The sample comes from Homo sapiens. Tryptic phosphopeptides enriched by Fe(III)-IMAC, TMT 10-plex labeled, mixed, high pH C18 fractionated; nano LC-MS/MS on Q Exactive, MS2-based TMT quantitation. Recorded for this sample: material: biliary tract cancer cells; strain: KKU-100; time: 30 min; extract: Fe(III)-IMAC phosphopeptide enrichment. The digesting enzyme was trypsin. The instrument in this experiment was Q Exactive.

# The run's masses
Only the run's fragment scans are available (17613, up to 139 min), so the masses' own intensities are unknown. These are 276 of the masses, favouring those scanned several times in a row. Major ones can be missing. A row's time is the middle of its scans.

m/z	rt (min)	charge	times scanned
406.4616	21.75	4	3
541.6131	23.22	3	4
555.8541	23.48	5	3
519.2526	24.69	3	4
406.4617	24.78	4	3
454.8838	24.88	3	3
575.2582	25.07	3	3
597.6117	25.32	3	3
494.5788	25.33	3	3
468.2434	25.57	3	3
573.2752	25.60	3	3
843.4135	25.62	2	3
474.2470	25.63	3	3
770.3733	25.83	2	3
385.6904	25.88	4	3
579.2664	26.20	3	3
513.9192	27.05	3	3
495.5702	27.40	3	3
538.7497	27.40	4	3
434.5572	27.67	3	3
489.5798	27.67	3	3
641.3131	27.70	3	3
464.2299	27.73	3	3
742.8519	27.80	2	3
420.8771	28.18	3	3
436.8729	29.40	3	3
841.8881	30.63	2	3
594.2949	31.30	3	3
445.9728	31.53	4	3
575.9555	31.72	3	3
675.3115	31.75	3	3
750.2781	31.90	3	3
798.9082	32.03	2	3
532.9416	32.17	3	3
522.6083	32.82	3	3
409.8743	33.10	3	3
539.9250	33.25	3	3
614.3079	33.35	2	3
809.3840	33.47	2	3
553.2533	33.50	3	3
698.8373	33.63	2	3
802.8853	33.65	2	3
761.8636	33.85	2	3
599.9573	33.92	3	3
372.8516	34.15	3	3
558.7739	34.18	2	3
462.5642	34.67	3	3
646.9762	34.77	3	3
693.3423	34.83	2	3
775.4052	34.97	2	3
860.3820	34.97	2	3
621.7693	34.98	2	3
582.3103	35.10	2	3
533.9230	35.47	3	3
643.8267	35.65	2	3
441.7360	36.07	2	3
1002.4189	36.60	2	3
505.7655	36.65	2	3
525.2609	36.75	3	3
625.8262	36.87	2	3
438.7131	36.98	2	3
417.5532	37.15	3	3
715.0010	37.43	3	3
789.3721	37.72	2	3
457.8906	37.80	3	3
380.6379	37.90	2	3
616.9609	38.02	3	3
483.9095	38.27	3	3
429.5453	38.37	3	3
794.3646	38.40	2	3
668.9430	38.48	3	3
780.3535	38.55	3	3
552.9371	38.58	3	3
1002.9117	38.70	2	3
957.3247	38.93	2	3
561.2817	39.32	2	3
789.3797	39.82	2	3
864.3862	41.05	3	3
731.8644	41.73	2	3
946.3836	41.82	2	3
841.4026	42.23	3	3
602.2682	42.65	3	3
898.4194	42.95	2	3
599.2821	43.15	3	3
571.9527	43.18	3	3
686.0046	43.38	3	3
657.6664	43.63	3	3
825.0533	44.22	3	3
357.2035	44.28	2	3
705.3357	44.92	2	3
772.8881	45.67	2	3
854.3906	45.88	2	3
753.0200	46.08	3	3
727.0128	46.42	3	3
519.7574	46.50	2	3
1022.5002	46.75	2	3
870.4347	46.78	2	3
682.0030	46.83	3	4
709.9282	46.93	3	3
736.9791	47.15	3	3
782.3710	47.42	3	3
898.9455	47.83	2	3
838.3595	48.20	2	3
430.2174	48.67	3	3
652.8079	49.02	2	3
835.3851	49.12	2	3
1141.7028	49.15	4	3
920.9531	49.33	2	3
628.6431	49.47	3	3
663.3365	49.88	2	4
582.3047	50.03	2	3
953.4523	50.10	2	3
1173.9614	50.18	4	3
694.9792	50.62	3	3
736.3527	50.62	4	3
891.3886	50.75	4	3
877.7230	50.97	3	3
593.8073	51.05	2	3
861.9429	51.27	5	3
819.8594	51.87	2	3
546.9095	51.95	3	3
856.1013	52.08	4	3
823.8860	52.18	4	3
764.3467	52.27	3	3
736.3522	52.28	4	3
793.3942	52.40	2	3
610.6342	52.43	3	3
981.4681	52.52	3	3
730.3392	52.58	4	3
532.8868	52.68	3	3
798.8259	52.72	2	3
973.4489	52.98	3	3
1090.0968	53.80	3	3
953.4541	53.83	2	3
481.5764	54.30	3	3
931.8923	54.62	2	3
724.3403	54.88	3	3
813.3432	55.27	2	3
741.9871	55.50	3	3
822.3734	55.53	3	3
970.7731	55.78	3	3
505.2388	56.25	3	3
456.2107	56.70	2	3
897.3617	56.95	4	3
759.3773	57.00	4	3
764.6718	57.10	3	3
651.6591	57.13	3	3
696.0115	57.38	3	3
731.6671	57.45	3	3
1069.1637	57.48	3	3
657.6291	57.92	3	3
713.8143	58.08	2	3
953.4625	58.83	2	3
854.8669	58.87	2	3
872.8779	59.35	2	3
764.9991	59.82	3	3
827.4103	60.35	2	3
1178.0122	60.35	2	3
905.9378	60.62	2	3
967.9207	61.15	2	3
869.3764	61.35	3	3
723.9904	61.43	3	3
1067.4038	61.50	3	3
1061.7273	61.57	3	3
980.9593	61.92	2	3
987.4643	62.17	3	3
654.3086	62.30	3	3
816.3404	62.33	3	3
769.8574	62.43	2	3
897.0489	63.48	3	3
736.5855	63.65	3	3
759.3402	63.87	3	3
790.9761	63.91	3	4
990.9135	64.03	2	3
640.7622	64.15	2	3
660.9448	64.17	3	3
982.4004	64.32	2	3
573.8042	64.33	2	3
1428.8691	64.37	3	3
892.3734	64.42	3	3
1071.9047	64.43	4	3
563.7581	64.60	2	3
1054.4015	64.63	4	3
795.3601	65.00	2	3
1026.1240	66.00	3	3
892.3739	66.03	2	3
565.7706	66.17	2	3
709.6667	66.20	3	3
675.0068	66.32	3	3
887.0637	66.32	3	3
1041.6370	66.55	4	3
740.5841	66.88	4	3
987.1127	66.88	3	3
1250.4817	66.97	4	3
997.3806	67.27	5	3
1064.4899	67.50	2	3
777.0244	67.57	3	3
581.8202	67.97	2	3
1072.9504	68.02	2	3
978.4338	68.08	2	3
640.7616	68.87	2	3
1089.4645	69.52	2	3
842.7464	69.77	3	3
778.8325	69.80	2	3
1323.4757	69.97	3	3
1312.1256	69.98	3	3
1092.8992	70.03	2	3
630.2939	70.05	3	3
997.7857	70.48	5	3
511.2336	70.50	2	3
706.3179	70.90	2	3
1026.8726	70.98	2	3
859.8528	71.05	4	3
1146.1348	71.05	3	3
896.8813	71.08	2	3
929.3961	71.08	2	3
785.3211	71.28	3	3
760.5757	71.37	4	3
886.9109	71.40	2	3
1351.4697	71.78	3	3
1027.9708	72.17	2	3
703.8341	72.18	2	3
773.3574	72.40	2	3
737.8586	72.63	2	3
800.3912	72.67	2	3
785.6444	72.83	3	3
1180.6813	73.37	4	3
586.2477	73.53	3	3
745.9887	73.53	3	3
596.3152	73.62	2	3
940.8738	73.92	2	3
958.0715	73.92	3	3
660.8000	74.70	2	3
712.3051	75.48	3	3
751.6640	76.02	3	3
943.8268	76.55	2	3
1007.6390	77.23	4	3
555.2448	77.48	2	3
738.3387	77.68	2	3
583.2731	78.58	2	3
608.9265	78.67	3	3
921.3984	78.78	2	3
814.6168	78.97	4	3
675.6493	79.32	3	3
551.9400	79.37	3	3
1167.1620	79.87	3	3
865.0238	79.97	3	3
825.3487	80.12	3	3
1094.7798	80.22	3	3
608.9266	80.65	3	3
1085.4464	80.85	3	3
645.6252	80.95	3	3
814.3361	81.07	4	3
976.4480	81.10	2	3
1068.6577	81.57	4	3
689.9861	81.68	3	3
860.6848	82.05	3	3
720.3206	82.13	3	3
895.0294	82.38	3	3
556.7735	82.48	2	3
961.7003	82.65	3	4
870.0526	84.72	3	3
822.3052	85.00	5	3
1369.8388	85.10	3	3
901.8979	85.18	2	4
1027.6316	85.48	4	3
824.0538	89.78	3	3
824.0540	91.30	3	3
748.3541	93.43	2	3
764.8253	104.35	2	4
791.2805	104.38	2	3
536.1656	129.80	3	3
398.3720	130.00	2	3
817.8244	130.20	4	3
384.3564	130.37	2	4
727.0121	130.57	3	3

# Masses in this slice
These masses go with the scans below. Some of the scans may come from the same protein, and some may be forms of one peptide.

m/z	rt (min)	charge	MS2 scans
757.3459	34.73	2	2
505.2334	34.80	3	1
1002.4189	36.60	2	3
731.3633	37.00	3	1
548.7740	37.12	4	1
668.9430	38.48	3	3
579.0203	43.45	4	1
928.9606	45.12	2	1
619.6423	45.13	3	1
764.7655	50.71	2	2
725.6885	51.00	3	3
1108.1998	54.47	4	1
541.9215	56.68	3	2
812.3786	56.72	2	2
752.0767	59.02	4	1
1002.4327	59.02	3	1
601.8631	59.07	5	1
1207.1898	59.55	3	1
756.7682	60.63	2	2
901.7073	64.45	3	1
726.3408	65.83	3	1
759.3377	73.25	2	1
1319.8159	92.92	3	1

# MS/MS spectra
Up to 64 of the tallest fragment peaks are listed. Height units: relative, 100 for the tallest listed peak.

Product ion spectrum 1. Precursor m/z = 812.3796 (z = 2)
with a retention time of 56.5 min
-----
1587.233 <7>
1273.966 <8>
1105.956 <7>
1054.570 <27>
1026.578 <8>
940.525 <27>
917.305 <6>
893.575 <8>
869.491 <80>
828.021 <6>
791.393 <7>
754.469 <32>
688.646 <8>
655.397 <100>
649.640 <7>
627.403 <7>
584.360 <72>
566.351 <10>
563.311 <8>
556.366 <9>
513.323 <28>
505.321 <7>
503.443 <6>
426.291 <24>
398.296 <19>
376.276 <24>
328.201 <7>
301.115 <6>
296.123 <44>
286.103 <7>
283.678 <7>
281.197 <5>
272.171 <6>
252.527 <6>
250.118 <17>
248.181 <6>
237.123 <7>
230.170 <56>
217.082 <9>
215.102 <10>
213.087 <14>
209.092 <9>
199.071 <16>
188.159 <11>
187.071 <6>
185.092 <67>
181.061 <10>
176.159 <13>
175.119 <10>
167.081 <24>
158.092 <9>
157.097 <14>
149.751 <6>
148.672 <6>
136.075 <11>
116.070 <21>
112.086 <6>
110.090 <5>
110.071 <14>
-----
Plausible peptides:
#1 [+229.1629]-PVSAAVDANASES[+79.9663]P 90%
#2 [+229.1629]-PVSAAVDANAS[+79.9663]ESP 5%
From: Golgi reassembly-stacking protein 2 (GORASP2, Q9H8Y8)
What each peak is (top candidate):
  116.070 y1
  185.092 y2-H3PO4
  187.071 int. DA
  199.071 int. SE-H2O
  215.102 int. VD
  217.082 int. SE
  230.170 cleaved tag
  301.115 int. DAN
  398.296 a2
  426.291 b2
  513.323 b3
  556.366 a4
  566.351 b4-H2O
  584.360 b4
  627.403 a5
  655.397 b5
  754.469 b6
  869.491 b7
  940.525 b8
  1026.578 a9
  1054.570 b9

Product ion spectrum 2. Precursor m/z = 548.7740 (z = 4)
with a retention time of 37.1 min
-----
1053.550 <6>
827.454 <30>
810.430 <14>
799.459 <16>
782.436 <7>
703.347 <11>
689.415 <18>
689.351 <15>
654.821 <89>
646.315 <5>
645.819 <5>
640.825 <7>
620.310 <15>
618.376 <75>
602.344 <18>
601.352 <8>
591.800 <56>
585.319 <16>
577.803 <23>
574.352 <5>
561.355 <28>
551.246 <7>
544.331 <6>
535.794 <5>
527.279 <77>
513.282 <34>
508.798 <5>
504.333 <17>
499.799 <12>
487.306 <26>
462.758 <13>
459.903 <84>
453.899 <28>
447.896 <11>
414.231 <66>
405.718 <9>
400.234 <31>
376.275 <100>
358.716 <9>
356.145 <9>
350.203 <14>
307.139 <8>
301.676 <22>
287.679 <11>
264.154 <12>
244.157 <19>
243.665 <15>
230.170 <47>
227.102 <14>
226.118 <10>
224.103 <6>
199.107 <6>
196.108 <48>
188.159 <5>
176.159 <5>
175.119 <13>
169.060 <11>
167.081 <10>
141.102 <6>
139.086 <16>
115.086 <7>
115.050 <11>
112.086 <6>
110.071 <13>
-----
Plausible peptides:
#1 [+229.1629]-RSEPQPEEGS[+79.9663]PAGGQK[+229.1629] 99%
From: DNA (cytosine-5)-methyltransferase 3A (DNMT3A, Q9Y6K1)
What each peak is:
  112.086 imm(R-NH3)
  115.050 int. GG
  199.107 int. EP-CO
  226.118 int. PQ
  227.102 int. EP
  230.170 cleaved tag
  244.157 y2-NH3++
  301.676 b3++
  350.203 b4++
  356.145 int. PEE
  376.275 y1
  405.718 b5-NH3++
  414.231 b5++
  462.758 b6++
  487.306 y2-NH3
  504.333 y2
  527.279 b7++
  544.331 y3-NH3
  561.355 y3
  574.352 a3
  585.319 b3-NH3
  591.800 b8++
  601.352 y4-NH3
  602.344 b3
  618.376 y4
  620.310 b9++
  654.821 b10-H3PO4++
  689.415 y5
  703.347 b11-H3PO4++
  799.459 a5
  810.430 b5-NH3
  827.454 b5
  1053.550 b7

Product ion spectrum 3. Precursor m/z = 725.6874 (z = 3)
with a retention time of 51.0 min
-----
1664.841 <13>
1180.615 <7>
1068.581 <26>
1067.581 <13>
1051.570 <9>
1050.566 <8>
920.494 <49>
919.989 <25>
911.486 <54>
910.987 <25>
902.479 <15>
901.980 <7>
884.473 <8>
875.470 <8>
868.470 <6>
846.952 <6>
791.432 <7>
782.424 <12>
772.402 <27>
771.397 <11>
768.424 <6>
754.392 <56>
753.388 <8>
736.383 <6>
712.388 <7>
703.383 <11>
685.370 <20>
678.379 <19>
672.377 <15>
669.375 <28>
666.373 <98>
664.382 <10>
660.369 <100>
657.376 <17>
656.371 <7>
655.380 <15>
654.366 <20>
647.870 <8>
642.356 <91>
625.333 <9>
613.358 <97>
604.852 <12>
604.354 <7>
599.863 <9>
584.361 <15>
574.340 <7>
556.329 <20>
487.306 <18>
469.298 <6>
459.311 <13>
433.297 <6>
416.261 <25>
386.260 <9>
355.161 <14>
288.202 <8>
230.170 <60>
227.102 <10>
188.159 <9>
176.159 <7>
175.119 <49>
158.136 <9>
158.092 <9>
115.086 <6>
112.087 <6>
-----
Plausible peptides:
#1 [+42.0106]-SK[+229.1629]S[+79.9663]ES[+79.9663]PK[+229.1629]EPEQLR 95%
From: Heterogeneous nuclear ribonucleoprotein A1 (HNRNPA1, P09651) (or a close relative)
What each peak is:
  112.087 imm(R-NH3)
  158.092 y1-NH3
  175.119 y1
  230.170 cleaved tag
  288.202 y2
  355.161 int. PEQ
  416.261 y3
  459.311 a2
  469.298 b2-H2O
  487.306 b2
  556.329 b3-H3PO4
  584.361 int. PK[+229.1629]E
  604.354 y8-H2O++
  613.358 y8++
  625.333 y5-NH3
  642.356 y5
  647.870 y9-H3PO4++
  685.370 b4-H3PO4
  712.388 y10-H3PO4++
  753.388 y6-H2O
  771.397 y6

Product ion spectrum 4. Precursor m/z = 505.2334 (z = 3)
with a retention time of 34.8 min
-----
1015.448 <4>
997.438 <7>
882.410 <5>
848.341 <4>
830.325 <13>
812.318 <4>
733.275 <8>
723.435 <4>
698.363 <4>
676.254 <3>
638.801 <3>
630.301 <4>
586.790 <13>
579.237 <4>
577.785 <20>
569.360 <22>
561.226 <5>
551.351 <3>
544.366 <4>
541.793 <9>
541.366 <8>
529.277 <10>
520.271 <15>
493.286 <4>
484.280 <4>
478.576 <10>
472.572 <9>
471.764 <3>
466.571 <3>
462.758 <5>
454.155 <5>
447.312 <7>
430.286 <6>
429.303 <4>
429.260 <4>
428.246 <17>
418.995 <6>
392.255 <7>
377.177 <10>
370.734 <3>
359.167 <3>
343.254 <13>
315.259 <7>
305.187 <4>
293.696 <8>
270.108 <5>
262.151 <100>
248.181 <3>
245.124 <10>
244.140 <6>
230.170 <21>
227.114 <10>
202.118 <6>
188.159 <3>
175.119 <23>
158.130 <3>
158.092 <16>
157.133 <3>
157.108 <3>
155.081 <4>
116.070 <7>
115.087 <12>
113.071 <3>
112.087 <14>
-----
Plausible peptides:
#1 [+229.1629]-ISRPGDS[+79.9663]DDSR 99%
From: Heterogeneous nuclear ribonucleoprotein L (HNRNPL, P14866)
What each peak is:
  112.087 imm(R-NH3)
  155.081 int. PG
  157.108 y1-H2O
  158.092 y1-NH3
  175.119 y1
  230.170 cleaved tag
  244.140 y2-H2O
  245.124 y2-NH3
  262.151 y2
  270.108 int. PGD
  293.696 b3++
  315.259 a1
  343.254 b1
  359.167 y3-H2O
  370.734 b5++
  377.177 y3
  428.246 b6++
  430.286 b2
  462.758 b7-H3PO4++
  472.572 p-H3PO4+++
  520.271 b8-H3PO4++
  561.226 y5-H3PO4
  569.360 b3-NH3
  577.785 b9-H3PO4++
  676.254 y6-H3PO4
  723.435 b5-NH3
  733.275 y7-H3PO4
  830.325 y8-H3PO4

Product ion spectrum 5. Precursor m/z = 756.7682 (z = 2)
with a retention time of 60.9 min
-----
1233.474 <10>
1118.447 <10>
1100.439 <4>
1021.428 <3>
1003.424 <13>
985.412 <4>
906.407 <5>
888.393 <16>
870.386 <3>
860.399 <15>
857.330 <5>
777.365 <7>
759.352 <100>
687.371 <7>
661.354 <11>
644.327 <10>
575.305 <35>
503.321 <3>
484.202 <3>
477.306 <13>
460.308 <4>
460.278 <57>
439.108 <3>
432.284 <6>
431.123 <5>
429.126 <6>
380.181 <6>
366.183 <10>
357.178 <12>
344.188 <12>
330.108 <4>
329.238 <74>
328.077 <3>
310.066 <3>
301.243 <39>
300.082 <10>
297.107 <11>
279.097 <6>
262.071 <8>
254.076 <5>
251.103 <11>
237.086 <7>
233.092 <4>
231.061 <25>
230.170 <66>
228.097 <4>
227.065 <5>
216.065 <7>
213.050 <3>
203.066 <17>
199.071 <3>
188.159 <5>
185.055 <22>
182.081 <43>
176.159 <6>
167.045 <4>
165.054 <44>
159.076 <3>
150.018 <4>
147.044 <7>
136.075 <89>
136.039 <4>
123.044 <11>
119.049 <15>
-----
Plausible peptides:
#1 [+229.1629]-VMDS[+79.9663]DEDDDY 99%
From: Programmed cell death protein 5 (PDCD5, O14737)
What each peak is:
  136.075 imm(Y)
  182.081 y1
  203.066 int. DD-CO
  230.170 cleaved tag
  231.061 int. DD
  279.097 y2-H2O
  297.107 y2
  301.243 a1
  329.238 b1
  432.284 a2
  460.278 b2
  575.305 b3
  644.327 b4-H3PO4
  759.352 b5-H3PO4
  857.330 b5
  888.393 b6-H3PO4
  1003.424 b7-H3PO4
  1118.447 b8-H3PO4
  1233.474 b9-H3PO4

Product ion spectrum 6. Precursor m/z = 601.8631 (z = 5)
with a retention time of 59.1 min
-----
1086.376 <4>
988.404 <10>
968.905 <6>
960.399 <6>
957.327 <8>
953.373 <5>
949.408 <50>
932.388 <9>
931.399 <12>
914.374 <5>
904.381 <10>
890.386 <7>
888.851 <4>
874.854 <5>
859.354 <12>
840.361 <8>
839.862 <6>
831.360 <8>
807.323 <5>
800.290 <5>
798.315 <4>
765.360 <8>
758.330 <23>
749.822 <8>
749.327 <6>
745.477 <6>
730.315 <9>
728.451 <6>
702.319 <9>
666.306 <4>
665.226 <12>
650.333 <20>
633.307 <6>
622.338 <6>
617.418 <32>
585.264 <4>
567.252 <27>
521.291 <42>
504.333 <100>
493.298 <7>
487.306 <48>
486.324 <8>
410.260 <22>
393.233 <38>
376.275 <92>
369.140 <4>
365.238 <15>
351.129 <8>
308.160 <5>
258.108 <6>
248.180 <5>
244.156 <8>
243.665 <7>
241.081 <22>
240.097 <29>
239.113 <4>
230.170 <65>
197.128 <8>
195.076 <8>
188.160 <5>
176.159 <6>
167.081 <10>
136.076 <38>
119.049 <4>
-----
Plausible peptides:
#1 [+229.1629]-YQEDS[+79.9663]DPERS[+79.9663]DYEEQQLQK[+229.1629] 80%
#2 [+229.1629]-YQEDS[+79.9663]DPERSDY[+79.9663]EEQQLQK[+229.1629] 15%
From: RNA demethylase ALKBH5 (ALKBH5, Q6P6C2)
What each peak is (top candidate):
  136.076 imm(Y)
  230.170 cleaved tag
  240.097 int. QE-H2O
  244.156 y2-NH3++
  258.108 int. QE
  365.238 a1
  376.275 y1
  393.233 b1
  486.324 y2-H2O
  487.306 y2-NH3
  493.298 a2
  504.333 y2
  521.291 b2
  617.418 y3
  622.338 a3
  633.307 b3-NH3
  650.333 b3
  665.226 int. PERS[+79.9663]D
  666.306 b9-H3PO4++
  728.451 y4-NH3
  745.477 y4
  765.360 b4
  807.323 b11-H3PO4++
  888.851 b12-H3PO4++
  949.408 b6-H3PO4
  953.373 b13-H3PO4++

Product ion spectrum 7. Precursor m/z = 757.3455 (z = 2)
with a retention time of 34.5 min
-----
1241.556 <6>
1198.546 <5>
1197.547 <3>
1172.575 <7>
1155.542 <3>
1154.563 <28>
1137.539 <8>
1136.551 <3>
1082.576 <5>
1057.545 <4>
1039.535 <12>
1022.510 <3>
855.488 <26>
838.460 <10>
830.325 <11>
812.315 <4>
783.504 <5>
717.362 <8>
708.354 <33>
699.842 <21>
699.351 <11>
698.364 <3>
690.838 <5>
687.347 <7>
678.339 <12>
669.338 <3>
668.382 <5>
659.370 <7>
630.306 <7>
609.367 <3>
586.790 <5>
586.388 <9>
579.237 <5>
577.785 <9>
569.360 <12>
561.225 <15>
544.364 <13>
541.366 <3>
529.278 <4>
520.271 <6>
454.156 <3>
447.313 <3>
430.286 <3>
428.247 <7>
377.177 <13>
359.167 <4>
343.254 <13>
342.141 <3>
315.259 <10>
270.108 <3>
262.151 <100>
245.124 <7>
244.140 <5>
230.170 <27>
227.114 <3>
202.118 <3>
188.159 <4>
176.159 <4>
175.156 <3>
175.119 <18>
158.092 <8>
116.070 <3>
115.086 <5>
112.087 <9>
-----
Same neutral mass as scan 4, at another charge and at about the same time. Recurring here: that scan's b1, b2, b6++, y1, y2 and y3.
Plausible peptides:
#1 [+229.1629]-ISRPGDS[+79.9663]DDSR 98%
From: Heterogeneous nuclear ribonucleoprotein L (HNRNPL, P14866)
What each peak is:
  112.087 imm(R-NH3)
  158.092 y1-NH3
  175.119 y1
  230.170 cleaved tag
  244.140 y2-H2O
  245.124 y2-NH3
  262.151 y2
  270.108 int. PGD
  315.259 a1
  343.254 b1
  359.167 y3-H2O
  377.177 y3
  428.247 b6++
  430.286 b2
  520.271 b8-H3PO4++
  561.225 y5-H3PO4
  569.360 b3-NH3
  577.785 b9-H3PO4++
  586.388 b3
  708.354 p-H3PO4++
  830.325 y8-H3PO4
  838.460 b6-NH3
  855.488 b6
  1039.535 b8-H3PO4
  1154.563 b9-H3PO4

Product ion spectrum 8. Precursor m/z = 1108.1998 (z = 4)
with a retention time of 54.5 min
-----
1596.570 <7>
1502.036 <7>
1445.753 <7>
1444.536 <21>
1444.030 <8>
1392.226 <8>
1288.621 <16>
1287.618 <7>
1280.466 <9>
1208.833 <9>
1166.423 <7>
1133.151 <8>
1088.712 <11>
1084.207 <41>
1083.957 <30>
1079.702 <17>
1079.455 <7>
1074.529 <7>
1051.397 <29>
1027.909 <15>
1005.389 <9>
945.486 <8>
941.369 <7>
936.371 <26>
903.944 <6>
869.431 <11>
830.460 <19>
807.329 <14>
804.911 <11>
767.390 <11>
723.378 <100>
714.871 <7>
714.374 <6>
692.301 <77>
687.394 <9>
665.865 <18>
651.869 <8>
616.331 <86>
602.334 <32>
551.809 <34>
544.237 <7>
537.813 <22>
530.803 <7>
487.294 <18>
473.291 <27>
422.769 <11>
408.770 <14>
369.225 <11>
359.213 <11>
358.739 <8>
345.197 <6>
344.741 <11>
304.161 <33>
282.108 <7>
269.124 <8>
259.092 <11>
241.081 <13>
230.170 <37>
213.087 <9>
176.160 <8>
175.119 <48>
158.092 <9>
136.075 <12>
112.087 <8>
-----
Plausible peptides:
#1 [+229.1629]-EK[+229.1629]QEEEVDYES[+79.9663]EEEEEREGEENDDEDMQEER 98%
From: DNA-directed RNA polymerase I subunit RPA1 (POLR1A, O95602)
What each peak is:
  112.087 imm(R-NH3)
  136.075 imm(Y)
  158.092 y1-NH3
  175.119 y1
  230.170 cleaved tag
  241.081 int. EE-H2O
  259.092 int. EE
  304.161 y2
  358.739 b2++
  359.213 b1
  422.769 b3++
  487.294 b4++
  544.237 y4-NH3
  551.809 b5++
  616.331 b6++
  665.865 b7++
  692.301 y5
  714.374 b8-H2O++
  714.871 b8-NH3++
  723.378 b8++
  804.911 b9++
  807.329 y6
  869.431 b10++
  903.944 b11-H3PO4++
  936.371 y7
  1005.389 y16++
  1051.397 y8
  1166.423 y9
  1280.466 y10
  1444.030 y23-H3PO4++
  1444.536 y23-H3PO4++ M+1
  1445.753 b8

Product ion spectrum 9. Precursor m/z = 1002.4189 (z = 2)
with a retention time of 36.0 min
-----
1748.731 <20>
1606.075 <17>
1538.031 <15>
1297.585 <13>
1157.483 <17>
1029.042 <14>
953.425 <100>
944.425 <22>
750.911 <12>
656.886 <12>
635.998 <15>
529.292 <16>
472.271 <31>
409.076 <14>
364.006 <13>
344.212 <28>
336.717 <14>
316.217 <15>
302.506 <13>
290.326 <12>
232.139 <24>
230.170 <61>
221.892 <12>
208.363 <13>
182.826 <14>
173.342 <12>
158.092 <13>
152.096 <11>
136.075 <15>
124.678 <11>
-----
Plausible peptides:
#1 [+229.1629]-NQGGYGGSSSSSSYGS[+79.9663]GR 25%
#2 [+229.1629]-NQGGYGGSSSSS[+79.9663]SYGSGR 10%
#3 [+229.1629]-NQGGYGGSSSS[+79.9663]SSYGSGR 10%
#4 [+229.1629]-NQGGYGGSS[+79.9663]SSSSYGSGR 10%
From: Heterogeneous nuclear ribonucleoprotein A1 (HNRNPA1, P09651) (or a close relative), if the peptide is right
What each peak is (top candidate):
  136.075 imm(Y)
  158.092 y1-NH3
  230.170 cleaved tag
  232.139 y2
  316.217 a1
  344.212 b1
  472.271 b2
  529.292 b3
  953.425 p-H3PO4++
  1157.483 y13-H3PO4

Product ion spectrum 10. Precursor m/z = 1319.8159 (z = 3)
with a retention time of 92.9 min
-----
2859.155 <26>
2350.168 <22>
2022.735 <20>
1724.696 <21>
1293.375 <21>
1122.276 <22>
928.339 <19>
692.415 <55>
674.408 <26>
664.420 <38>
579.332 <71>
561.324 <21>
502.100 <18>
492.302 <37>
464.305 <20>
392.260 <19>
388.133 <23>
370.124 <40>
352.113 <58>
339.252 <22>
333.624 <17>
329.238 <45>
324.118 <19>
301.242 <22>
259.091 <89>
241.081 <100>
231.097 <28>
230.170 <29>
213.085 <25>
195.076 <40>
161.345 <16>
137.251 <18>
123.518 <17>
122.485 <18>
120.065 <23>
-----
Plausible peptides:
#1 [+229.1629]-VYSLPDGT[+79.9663]FSS[+79.9663]DEDEEEEEEEEEEEEEEET 15%
#2 [+229.1629]-VYSLPDGTFS[+79.9663]S[+79.9663]DEDEEEEEEEEEEEEEEET 15%
#3 [+229.1629]-VYSLPDGT[+79.9663]FS[+79.9663]SDEDEEEEEEEEEEEEEEET 15%
From: Eukaryotic translation initiation factor 3 subunit D (EIF3D, O15371), if the peptide is right
What each peak is (top candidate):
  120.065 y1
  230.170 cleaved tag
  231.097 y2-H2O
  301.242 a1
  329.238 b1
  370.124 int. EEE-H2O
  388.133 int. EEE
  464.305 a2
  492.302 b2
  561.324 b3-H2O
  579.332 b3
  664.420 a4
  674.408 b4-H2O
  692.415 b4

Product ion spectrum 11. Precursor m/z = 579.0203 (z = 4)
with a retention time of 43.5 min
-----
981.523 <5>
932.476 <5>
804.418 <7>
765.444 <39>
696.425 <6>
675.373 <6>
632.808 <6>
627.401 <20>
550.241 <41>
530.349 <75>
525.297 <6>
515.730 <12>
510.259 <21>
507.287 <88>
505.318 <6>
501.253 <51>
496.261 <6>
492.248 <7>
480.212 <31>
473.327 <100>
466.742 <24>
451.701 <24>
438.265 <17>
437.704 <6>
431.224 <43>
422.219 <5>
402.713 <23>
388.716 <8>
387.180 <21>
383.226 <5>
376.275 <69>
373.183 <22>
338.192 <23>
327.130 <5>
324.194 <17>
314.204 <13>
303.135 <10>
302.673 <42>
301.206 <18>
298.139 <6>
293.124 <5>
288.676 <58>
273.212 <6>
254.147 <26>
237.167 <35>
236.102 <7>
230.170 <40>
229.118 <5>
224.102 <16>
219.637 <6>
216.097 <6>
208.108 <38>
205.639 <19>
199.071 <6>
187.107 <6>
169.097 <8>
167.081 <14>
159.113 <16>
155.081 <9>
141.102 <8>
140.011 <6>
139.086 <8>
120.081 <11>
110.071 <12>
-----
Plausible peptides:
#1 [+229.1629]-AHS[+79.9663]PAEGASVESSS[+79.9663]PGPK[+229.1629] 55%
#2 [+229.1629]-AHS[+79.9663]PAEGASVES[+79.9663]SSPGPK[+229.1629] 20%
#3 [+229.1629]-AHS[+79.9663]PAEGAS[+79.9663]VESSSPGPK[+229.1629] 10%
#4 [+229.1629]-AHS[+79.9663]PAEGASVESS[+79.9663]SPGPK[+229.1629] 10%
From: Folliculin (FLCN, Q8NFG4)
What each peak is (top candidate):
  110.071 imm(H)
  141.102 int. PA-CO
  155.081 int. PG
  159.113 int. SV-CO
  169.097 int. PA
  187.107 int. SV
  216.097 int. GAS
  219.637 b2++
  229.118 int. VE
  230.170 cleaved tag
  237.167 y2++
  254.147 b3-H3PO4++
  273.212 a1
  298.139 int. PAE
  301.206 b1
  302.673 b4-H3PO4++
  303.135 b3++
  314.204 y4++
  338.192 b5-H3PO4++
  376.275 y1
  387.180 b5++
  402.713 b6-H3PO4++
  431.224 b7-H3PO4++
  438.265 b2
  451.701 b6++
  466.742 b8-H3PO4++
  473.327 y2
  480.212 b7++
  507.287 b3-H3PO4
  510.259 b9-H3PO4++
  515.730 b8++
  530.349 y3
  550.241 b9-H2O++
  627.401 y4
  675.373 b5-H3PO4
  696.425 y5-H3PO4
  804.418 b6-H3PO4
  932.476 b8-H3PO4

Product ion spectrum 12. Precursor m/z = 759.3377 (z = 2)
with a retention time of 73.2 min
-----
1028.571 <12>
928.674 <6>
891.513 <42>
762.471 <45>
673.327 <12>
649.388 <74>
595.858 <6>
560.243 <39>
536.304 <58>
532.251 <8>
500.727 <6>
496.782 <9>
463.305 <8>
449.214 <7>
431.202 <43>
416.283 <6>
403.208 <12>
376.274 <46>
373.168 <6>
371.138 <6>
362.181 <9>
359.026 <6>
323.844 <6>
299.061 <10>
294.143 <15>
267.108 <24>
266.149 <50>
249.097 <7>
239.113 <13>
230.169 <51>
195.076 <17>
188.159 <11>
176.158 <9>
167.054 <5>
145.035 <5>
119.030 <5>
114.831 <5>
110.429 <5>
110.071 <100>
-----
Plausible peptides:
#1 [+42.0106]-S[+79.9663]T[+79.9663]VHEILC[+57.0215]K[+229.1629] 99%
From: Annexin A2 (ANXA2, P07355) (or a close relative)
What each peak is:
  110.071 imm(H)
  230.169 cleaved tag
  239.113 int. HE-CO
  249.097 int. HE-H2O
  267.108 int. HE
  376.274 y1
  536.304 y2
  649.388 y3
  762.471 y4
  891.513 y5
  1028.571 y6

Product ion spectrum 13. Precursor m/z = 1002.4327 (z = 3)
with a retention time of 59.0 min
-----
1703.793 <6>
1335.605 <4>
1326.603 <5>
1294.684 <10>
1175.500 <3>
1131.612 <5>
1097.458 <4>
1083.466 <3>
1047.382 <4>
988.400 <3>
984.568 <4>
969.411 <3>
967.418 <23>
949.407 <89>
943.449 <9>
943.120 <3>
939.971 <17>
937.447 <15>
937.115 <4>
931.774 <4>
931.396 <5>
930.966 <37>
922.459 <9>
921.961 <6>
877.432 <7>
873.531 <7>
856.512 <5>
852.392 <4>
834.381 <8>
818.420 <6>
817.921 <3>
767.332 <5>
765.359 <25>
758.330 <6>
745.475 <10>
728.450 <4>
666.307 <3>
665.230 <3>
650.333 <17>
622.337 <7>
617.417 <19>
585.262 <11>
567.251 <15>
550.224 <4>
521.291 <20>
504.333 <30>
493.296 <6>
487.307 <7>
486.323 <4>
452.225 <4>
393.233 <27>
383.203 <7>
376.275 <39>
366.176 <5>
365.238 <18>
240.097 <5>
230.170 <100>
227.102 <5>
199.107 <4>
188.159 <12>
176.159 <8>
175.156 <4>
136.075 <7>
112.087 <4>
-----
Plausible peptides:
#1 [+229.1629]-YQEDS[+79.9663]DPERS[+79.9663]DYEEQQLQK[+229.1629] 95%
From: RNA demethylase ALKBH5 (ALKBH5, Q6P6C2)
What each peak is:
  112.087 imm(R-NH3)
  136.075 imm(Y)
  199.107 int. PE-CO
  227.102 int. PE
  230.170 cleaved tag
  365.238 a1
  376.275 y1
  383.203 int. PER
  393.233 b1
  486.323 y2-H2O
  487.307 y2-NH3
  493.296 a2
  504.333 y2
  521.291 b2
  617.417 y3
  622.337 a3
  650.333 b3
  665.230 int. PERS[+79.9663]D
  666.307 b9-H3PO4++
  728.450 y4-NH3
  745.475 y4
  765.359 b4
  817.921 y11-H3PO4++
  818.420 y11-H3PO4++ M+1
  834.381 b5-H3PO4
  856.512 y5-NH3
  873.531 y5
  930.966 y13-H3PO4++
  949.407 b6-H3PO4
  984.568 y6-H2O
  1047.382 b6
  1131.612 y7
  1175.500 b8-H3PO4
  1294.684 y8

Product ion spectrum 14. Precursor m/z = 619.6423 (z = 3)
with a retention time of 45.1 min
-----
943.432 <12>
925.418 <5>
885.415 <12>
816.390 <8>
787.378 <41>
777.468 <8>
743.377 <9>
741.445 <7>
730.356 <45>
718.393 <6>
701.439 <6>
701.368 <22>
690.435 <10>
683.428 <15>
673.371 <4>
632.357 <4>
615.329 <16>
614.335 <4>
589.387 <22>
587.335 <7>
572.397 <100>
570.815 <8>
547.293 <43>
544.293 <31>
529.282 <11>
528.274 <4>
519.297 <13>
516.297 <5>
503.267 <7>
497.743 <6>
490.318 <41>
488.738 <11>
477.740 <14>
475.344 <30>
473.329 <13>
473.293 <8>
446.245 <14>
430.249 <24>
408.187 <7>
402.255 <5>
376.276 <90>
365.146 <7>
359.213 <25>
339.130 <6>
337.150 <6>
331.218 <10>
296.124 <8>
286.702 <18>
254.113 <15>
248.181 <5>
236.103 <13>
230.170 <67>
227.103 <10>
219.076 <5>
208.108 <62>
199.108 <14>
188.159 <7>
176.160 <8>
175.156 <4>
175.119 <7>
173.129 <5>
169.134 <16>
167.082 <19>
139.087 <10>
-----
Plausible peptides:
#1 [+229.1629]-ESTPGDS[+79.9663]PSTVNK[+229.1629] 95%
From: Ubiquitin-associated protein 2 (UBAP2, Q5T6F2)
What each peak is:
  230.170 cleaved tag
  331.218 a1
  359.213 b1
  376.276 y1
  446.245 b2
  473.293 y2-NH3
  490.318 y2
  519.297 a3
  529.282 b3-H2O
  547.293 b3
  589.387 y3
  673.371 a5
  690.435 y4
  701.368 b5
  777.468 y5
  816.390 b6
  885.415 b7-H3PO4

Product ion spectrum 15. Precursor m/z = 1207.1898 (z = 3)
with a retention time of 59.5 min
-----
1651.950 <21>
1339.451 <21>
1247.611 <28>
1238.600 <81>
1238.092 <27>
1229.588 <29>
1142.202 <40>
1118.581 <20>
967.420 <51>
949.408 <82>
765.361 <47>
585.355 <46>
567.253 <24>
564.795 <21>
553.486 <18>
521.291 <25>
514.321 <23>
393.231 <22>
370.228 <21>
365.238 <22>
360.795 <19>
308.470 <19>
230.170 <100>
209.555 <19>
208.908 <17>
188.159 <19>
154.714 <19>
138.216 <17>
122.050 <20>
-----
Plausible peptides:
#1 [+229.1629]-YQEDSDPERS[+79.9663]DY[+79.9663]EEQQLQK[+229.1629]EEEAR 50%
#2 [+229.1629]-YQEDS[+79.9663]DPERS[+79.9663]DYEEQQLQK[+229.1629]EEEAR 10%
From: RNA demethylase ALKBH5 (ALKBH5, Q6P6C2), if the peptide is right
What each peak is (top candidate):
  230.170 cleaved tag
  365.238 a1
  393.231 b1
  521.291 b2
  765.361 b4
  949.408 b6-H2O
  967.420 b6

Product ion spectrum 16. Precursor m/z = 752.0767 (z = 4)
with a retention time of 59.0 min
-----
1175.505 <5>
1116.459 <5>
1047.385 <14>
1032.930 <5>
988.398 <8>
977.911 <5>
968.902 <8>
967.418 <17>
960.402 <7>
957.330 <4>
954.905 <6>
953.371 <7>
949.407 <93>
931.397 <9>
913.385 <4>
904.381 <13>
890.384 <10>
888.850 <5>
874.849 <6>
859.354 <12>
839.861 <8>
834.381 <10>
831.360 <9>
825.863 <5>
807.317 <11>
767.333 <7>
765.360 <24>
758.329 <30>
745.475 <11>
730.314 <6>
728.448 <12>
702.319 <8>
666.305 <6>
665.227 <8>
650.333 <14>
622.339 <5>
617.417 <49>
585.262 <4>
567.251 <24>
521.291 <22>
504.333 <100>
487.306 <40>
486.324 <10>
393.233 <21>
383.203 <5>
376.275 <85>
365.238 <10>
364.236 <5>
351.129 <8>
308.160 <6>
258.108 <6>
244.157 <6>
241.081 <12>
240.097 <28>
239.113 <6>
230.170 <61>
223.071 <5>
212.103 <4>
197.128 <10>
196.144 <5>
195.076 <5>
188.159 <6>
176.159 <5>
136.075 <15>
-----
Same neutral mass as scan 13, in a different charge state and at about the same time. Recurring here: scan 13's b2, b3, b4, b6, y1, y2, y3 and y4.
Plausible peptides:
#1 [+229.1629]-YQEDS[+79.9663]DPERS[+79.9663]DYEEQQLQK[+229.1629] 55%
#2 [+229.1629]-YQEDS[+79.9663]DPERSDY[+79.9663]EEQQLQK[+229.1629] 40%
From: RNA demethylase ALKBH5 (ALKBH5, Q6P6C2)
What each peak is (top candidate):
  136.075 imm(Y)
  230.170 cleaved tag
  240.097 int. QE-H2O
  244.157 y2-NH3++
  258.108 int. QE
  365.238 a1
  376.275 y1
  383.203 int. PER
  393.233 b1
  486.324 y2-H2O
  487.306 y2-NH3
  504.333 y2
  521.291 b2
  617.417 y3
  622.339 a3
  650.333 b3
  665.227 int. PERS[+79.9663]D
  666.305 b9-H3PO4++
  728.448 y4-NH3
  745.475 y4
  765.360 b4
  807.317 b11-H3PO4++
  834.381 b5-H3PO4
  888.850 b12-H3PO4++
  949.407 b6-H3PO4
  953.371 b13-H3PO4++
  1047.385 b6
  1175.505 b8-H3PO4

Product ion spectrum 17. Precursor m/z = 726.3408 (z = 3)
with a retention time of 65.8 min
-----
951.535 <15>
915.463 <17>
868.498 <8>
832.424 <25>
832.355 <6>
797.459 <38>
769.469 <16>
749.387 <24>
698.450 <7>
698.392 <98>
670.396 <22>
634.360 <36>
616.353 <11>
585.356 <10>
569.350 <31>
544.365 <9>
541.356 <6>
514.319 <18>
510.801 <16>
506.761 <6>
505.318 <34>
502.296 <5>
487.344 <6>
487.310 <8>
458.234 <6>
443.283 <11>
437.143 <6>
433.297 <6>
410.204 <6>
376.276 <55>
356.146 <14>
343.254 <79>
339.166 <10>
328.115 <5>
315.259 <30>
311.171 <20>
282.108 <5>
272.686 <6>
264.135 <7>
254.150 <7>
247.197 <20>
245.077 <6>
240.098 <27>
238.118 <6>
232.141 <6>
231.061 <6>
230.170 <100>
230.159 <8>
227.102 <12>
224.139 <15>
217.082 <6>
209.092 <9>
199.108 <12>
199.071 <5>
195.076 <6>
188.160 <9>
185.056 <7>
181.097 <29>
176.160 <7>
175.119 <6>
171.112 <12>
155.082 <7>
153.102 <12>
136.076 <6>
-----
Plausible peptides:
#1 [+229.1629]-LPEEVAT[+79.9663]PTT[+79.9663]DEEK[+229.1629] 80%
#2 [+229.1629]-LPEEVAT[+79.9663]PT[+79.9663]TDEEK[+229.1629] 15%
From: DNA-directed RNA polymerase I subunit RPA1 (POLR1A, O95602)
What each peak is (top candidate):
  171.112 int. VA
  181.097 int. PT-H2O
  199.108 int. PT
  209.092 int. PE-H2O
  217.082 int. DE-CO
  227.102 int. PE
  230.170 cleaved tag
  245.077 int. DE
  315.259 a1
  343.254 b1
  356.146 int. PEE
  376.276 y1
  487.310 y2-H2O
  505.318 y2
  541.356 a3
  569.350 b3
  616.353 y3-H2O
  634.360 y3
  670.396 a4
  698.392 b4
  749.387 y4
  769.469 a5
  797.459 b5
  832.424 y5-H3PO4
  868.498 b6
  951.535 b7-H3PO4

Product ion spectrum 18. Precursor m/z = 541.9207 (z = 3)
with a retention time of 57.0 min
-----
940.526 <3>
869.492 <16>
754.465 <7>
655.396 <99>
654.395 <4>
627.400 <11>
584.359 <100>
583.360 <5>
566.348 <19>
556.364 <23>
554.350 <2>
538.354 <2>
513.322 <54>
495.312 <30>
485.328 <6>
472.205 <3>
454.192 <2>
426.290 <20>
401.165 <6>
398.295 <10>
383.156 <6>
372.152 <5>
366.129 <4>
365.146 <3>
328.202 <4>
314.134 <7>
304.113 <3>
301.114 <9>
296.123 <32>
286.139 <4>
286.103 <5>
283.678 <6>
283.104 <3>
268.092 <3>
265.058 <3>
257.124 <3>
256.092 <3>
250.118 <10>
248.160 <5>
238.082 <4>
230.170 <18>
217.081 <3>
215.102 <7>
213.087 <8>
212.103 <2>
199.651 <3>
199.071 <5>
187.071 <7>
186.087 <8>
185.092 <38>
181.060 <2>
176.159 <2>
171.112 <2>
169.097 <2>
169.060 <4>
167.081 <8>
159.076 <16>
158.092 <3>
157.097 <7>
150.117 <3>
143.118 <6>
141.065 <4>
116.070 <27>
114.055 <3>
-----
Same neutral mass as scan 1, at another charge. Shared peaks include that scan's b2, b3, b4, b5, b6, b7, b8 and y1.
Plausible peptides:
#1 [+229.1629]-PVSAAVDANASES[+79.9663]P 98%
From: Golgi reassembly-stacking protein 2 (GORASP2, Q9H8Y8)
What each peak is:
  116.070 y1
  141.065 int. SA-H2O
  143.118 int. AV-CO
  158.092 int. AN-CO
  159.076 int. SA
  171.112 int. AV
  185.092 y2-H3PO4
  186.087 int. AN
  187.071 int. DA
  199.071 int. SE-H2O
  215.102 int. VD
  217.081 int. SE
  230.170 cleaved tag
  257.124 int. ANA
  265.058 y2-H2O
  286.139 int. AVD
  301.114 int. DAN
  314.134 y3-H3PO4
  372.152 int. DANA
  398.295 a2
  401.165 y4-H3PO4
  426.290 b2
  472.205 y5-H3PO4
  485.328 a3
  495.312 b3-H2O
  513.322 b3
  556.364 a4
  566.348 b4-H2O
  584.359 b4
  627.400 a5
  655.396 b5
  754.465 b6
  869.492 b7
  940.526 b8

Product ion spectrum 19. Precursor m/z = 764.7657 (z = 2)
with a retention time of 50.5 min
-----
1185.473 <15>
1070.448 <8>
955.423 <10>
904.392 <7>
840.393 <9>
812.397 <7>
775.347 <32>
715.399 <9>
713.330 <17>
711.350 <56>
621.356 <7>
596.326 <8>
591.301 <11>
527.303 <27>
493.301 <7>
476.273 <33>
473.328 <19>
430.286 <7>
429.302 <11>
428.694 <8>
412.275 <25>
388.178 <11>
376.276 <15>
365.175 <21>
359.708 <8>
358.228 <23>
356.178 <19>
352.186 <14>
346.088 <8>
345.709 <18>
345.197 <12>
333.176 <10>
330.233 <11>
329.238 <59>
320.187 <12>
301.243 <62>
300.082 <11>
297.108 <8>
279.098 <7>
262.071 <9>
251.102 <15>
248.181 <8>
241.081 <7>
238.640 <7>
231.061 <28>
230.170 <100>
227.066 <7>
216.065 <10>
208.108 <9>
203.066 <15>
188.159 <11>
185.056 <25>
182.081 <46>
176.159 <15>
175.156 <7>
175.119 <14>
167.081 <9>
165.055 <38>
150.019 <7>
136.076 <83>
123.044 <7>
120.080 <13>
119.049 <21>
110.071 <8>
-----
Relative to scan 5, this peptide measures about 16.00 Da heavier. Shared peaks include that scan's b1, y1 and y2. Shifted by that mass: that scan's b2 to 476.273, b3 to 591.301.
Plausible peptides:
#1 [+229.1629]-VM[+15.9949]DS[+79.9663]DEDDDY 99%
From: Programmed cell death protein 5 (PDCD5, O14737)
What each peak is:
  136.076 imm(Y)
  182.081 y1
  230.170 cleaved tag
  279.098 y2-H2O
  297.108 y2
  301.243 a1
  329.238 b1
  346.088 int. DDD
  412.275 b2-CH4SO
  476.273 b2
  527.303 b3-CH4SO
  591.301 b3
  775.347 b5-H3PO4
  904.392 b6-H3PO4

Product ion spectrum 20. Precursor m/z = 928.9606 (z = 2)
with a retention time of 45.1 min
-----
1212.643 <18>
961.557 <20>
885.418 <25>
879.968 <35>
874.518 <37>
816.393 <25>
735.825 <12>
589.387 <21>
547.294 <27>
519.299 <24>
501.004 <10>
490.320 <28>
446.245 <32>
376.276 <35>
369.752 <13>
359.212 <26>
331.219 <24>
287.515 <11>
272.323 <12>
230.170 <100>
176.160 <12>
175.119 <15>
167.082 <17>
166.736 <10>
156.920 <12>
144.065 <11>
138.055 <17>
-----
Same neutral mass as scan 14, at another charge and at about the same time. The peaks in common include scan 14's b1, b2, b3, b6, y1, y2 and y3.
Plausible peptides:
#1 [+229.1629]-ESTPGDS[+79.9663]PSTVNK[+229.1629] 99%
From: Ubiquitin-associated protein 2 (UBAP2, Q5T6F2)
What each peak is:
  230.170 cleaved tag
  331.219 a1
  359.212 b1
  376.276 y1
  446.245 b2
  490.320 y2
  519.299 a3
  547.294 b3
  589.387 y3
  816.393 b6
  874.518 y6
  879.968 p-H3PO4++
  885.418 b7-H3PO4
  1212.643 y10-H3PO4

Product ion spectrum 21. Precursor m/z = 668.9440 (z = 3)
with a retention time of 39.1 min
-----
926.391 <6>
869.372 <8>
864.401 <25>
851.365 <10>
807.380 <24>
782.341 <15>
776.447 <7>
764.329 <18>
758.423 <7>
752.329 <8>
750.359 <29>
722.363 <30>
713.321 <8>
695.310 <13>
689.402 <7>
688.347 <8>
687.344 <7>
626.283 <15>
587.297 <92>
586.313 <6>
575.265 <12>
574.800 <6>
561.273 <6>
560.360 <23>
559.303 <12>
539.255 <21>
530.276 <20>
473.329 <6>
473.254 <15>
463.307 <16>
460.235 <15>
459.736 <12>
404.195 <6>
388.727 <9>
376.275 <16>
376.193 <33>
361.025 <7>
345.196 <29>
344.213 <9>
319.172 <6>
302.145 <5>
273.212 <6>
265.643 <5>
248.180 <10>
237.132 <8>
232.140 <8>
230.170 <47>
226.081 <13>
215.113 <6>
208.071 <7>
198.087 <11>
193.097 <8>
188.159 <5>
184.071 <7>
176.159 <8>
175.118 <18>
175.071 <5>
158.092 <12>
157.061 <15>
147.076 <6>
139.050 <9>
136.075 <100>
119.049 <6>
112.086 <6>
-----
Plausible peptides:
#1 [+229.1629]-N[+0.9840]QGGY[+79.9663]GGSSSSSSYGSGR 80%
#2 [+229.1629]-NQ[+0.9840]GGY[+79.9663]GGSSSSSSYGSGR 10%
From: Heterogeneous nuclear ribonucleoprotein A1 (HNRNPA1, P09651) (or a close relative)
What each peak is (top candidate):
  112.086 imm(R-NH3)
  136.075 imm(Y)
  147.076 int. SS-CO
  157.061 int. SS-H2O
  158.092 y1-NH3
  175.071 int. SS
  175.118 y1
  215.113 y2-NH3
  230.170 cleaved tag
  232.140 y2
  302.145 y3-NH3
  319.172 y3
  345.196 b1
  376.193 y4
  473.254 b2
  530.276 b3
  539.255 y5
  559.303 a4
  587.297 b4
  626.283 y6
  695.310 y7-H2O
  713.321 y7
  782.341 y8-H2O
  869.372 y9-H2O

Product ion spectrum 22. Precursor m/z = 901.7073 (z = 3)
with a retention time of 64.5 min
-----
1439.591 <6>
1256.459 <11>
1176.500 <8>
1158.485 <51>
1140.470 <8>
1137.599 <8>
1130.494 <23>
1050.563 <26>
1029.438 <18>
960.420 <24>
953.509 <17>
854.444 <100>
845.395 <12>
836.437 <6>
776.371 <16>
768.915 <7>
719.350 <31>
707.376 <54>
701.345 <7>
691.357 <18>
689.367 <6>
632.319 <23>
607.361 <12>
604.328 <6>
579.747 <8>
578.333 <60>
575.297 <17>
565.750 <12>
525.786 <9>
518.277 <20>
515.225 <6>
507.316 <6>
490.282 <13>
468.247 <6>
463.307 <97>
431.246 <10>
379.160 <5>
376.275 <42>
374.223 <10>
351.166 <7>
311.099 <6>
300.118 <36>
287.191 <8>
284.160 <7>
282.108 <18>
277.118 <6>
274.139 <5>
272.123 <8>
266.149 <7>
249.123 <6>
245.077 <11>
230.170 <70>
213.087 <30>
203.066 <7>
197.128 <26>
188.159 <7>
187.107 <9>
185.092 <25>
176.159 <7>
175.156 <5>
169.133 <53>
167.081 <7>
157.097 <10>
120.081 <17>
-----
Plausible peptides:
#1 [+229.1629]-GSGSGGSGS[+79.9663]DS[+79.9663]EPDSPVFEDSK[+229.1629] 55%
#2 [+229.1629]-GSGSGGSGS[+79.9663]DSEPDS[+79.9663]PVFEDSK[+229.1629] 35%
#3 [+229.1629]-GSGSGGSGSDS[+79.9663]EPDS[+79.9663]PVFEDSK[+229.1629] 5%
From: Sterol regulatory element-binding protein 1 (SREBF1, P36956)
What each peak is (top candidate):
  120.081 imm(F)
  157.097 int. SP-CO
  167.081 int. SP-H2O
  169.133 int. PV-CO
  185.092 int. SP
  197.128 int. PV
  203.066 int. DS
  213.087 int. PD
  230.170 cleaved tag
  245.077 int. ED
  249.123 int. FE-CO
  266.149 int. SPV-H2O
  277.118 int. FE
  282.108 int. PDS-H2O
  284.160 int. SPV
  287.191 b1
  300.118 int. PDS
  374.223 b2
  376.275 y1
  431.246 b3
  463.307 y2
  490.282 a4
  518.277 b4
  525.786 y7++
  575.297 b5
  578.333 y3
  604.328 a6
  632.319 b6
  689.367 y4-H2O
  691.357 a7
  701.345 b7-H2O
  707.376 y4
  719.350 b7
  776.371 b8
  836.437 y5-H2O
  845.395 b9-H3PO4
  854.444 y5
  953.509 y6
  960.420 b10-H3PO4
  1050.563 y7
  1137.599 y8
  1256.459 b12-H3PO4

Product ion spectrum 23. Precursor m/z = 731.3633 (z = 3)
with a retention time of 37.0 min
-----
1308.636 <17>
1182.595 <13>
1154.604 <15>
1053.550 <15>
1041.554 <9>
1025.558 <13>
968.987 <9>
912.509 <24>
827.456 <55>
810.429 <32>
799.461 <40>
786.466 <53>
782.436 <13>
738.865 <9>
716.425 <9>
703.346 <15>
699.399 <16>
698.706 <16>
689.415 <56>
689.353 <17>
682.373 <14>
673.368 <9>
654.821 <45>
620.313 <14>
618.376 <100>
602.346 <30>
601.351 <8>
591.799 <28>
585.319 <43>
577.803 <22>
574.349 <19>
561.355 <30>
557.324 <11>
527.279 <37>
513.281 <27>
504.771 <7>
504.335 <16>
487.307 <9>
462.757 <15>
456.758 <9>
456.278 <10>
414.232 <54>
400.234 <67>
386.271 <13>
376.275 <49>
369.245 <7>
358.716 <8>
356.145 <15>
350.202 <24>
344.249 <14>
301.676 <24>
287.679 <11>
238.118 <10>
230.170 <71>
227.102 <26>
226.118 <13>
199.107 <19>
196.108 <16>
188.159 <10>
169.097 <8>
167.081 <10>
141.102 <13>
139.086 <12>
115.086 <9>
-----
Same neutral mass as scan 2, in a different charge state and at about the same time. The peaks in common include that scan's b7++, b8++, b9++, y1, y2, y3, y4 and y5.
Plausible peptides:
#1 [+229.1629]-RSEPQPEEGS[+79.9663]PAGGQK[+229.1629] 99%
From: DNA (cytosine-5)-methyltransferase 3A (DNMT3A, Q9Y6K1)
What each peak is:
  141.102 int. PA-CO
  169.097 int. PA
  199.107 int. EP-CO
  226.118 int. PQ
  227.102 int. EP
  230.170 cleaved tag
  301.676 b3++
  350.202 b4++
  356.145 int. PEE
  376.275 y1
  386.271 b1
  414.232 b5++
  456.278 b2-NH3
  456.758 y8-H3PO4++
  462.757 b6++
  487.307 y2-NH3
  504.335 y2
  527.279 b7++
  561.355 y3
  574.349 a3
  585.319 b3-NH3
  591.799 b8++
  601.351 y4-NH3
  602.346 b3
  618.376 y4
  620.313 b9++
  654.821 b10-H3PO4++
  682.373 b4-NH3
  689.415 y5
  698.706 p-H3PO4+++
  699.399 b4
  703.346 b11-H3PO4++
  738.865 b12-H3PO4++
  786.466 y6
  799.461 a5
  810.429 b5-NH3
  827.456 b5
  912.509 y8-H3PO4
  1025.558 a7
  1041.554 y9-H3PO4
  1053.550 b7
  1154.604 a8
  1182.595 b8
  1308.636 b10-H3PO4

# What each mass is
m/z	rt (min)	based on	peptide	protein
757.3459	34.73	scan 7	[+229.1629]-ISRPGDS[+79.9663]DDSR	HNRNPL
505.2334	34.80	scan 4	[+229.1629]-ISRPGDS[+79.9663]DDSR	HNRNPL
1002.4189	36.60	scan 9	[+229.1629]-NQGGYGGSSSSSSYGS[+79.9663]GR (only a guess)	HNRNPA1 (or a close relative), if the peptide is right
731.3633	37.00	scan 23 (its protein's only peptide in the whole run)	[+229.1629]-RSEPQPEEGS[+79.9663]PAGGQK[+229.1629]	DNMT3A (rests on one peptide)
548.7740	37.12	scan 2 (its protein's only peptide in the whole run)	[+229.1629]-RSEPQPEEGS[+79.9663]PAGGQK[+229.1629]	DNMT3A (rests on one peptide)
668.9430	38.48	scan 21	[+229.1629]-N[+0.9840]QGGY[+79.9663]GGSSSSSSYGSGR (uncertain)	HNRNPA1 (or a close relative)
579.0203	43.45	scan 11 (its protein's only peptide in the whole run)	[+229.1629]-AHS[+79.9663]PAEGASVESSS[+79.9663]PGPK[+229.1629] (site uncertain)	FLCN (rests on one peptide)
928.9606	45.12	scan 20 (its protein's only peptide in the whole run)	[+229.1629]-ESTPGDS[+79.9663]PSTVNK[+229.1629]	UBAP2 (rests on one peptide)
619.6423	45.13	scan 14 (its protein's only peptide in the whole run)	[+229.1629]-ESTPGDS[+79.9663]PSTVNK[+229.1629]	UBAP2 (rests on one peptide)
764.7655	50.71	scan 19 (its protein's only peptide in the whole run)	[+229.1629]-VM[+15.9949]DS[+79.9663]DEDDDY	PDCD5 (rests on one peptide)
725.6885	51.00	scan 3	[+42.0106]-SK[+229.1629]S[+79.9663]ES[+79.9663]PK[+229.1629]EPEQLR	HNRNPA1 (or a close relative)
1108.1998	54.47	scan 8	[+229.1629]-EK[+229.1629]QEEEVDYES[+79.9663]EEEEEREGEENDDEDMQEER	POLR1A
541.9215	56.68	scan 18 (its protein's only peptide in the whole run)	[+229.1629]-PVSAAVDANASES[+79.9663]P	GORASP2 (rests on one peptide)
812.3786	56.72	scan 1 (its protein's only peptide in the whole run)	[+229.1629]-PVSAAVDANASES[+79.9663]P (site uncertain)	GORASP2 (rests on one peptide)
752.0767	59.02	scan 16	[+229.1629]-YQEDS[+79.9663]DPERS[+79.9663]DYEEQQLQK[+229.1629] (site uncertain)	ALKBH5
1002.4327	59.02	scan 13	[+229.1629]-YQEDS[+79.9663]DPERS[+79.9663]DYEEQQLQK[+229.1629]	ALKBH5
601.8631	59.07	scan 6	[+229.1629]-YQEDS[+79.9663]DPERS[+79.9663]DYEEQQLQK[+229.1629] (site uncertain)	ALKBH5
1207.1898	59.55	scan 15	[+229.1629]-YQEDSDPERS[+79.9663]DY[+79.9663]EEQQLQK[+229.1629]EEEAR (only a guess)	ALKBH5, if the peptide is right
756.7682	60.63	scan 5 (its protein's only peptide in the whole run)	[+229.1629]-VMDS[+79.9663]DEDDDY	PDCD5 (rests on one peptide)
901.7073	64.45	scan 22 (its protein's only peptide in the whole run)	[+229.1629]-GSGSGGSGS[+79.9663]DS[+79.9663]EPDSPVFEDSK[+229.1629] (site uncertain)	SREBF1 (rests on one peptide)
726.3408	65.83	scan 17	[+229.1629]-LPEEVAT[+79.9663]PTT[+79.9663]DEEK[+229.1629] (site uncertain)	POLR1A
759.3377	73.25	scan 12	[+42.0106]-S[+79.9663]T[+79.9663]VHEILC[+57.0215]K[+229.1629]	ANXA2 (or a close relative)
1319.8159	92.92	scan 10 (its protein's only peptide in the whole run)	[+229.1629]-VYSLPDGT[+79.9663]FSS[+79.9663]DEDEEEEEEEEEEEEEEET (only a guess)	EIF3D, if the peptide is right (rests on one peptide)

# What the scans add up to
- Scans 3 and 21: 2 peptides of Heterogeneous nuclear ribonucleoprotein A1 (HNRNPA1, P09651). These scans cover residues 2-14 and 353-370 of its 372 residues. Each could also come from a close relative. Scan 9 may belong here too.
- Scans 8 and 17: 2 peptides of DNA-directed RNA polymerase I subunit RPA1 (POLR1A, O95602). These scans cover residues 351-364 and 1419-1449 of its 1720 residues.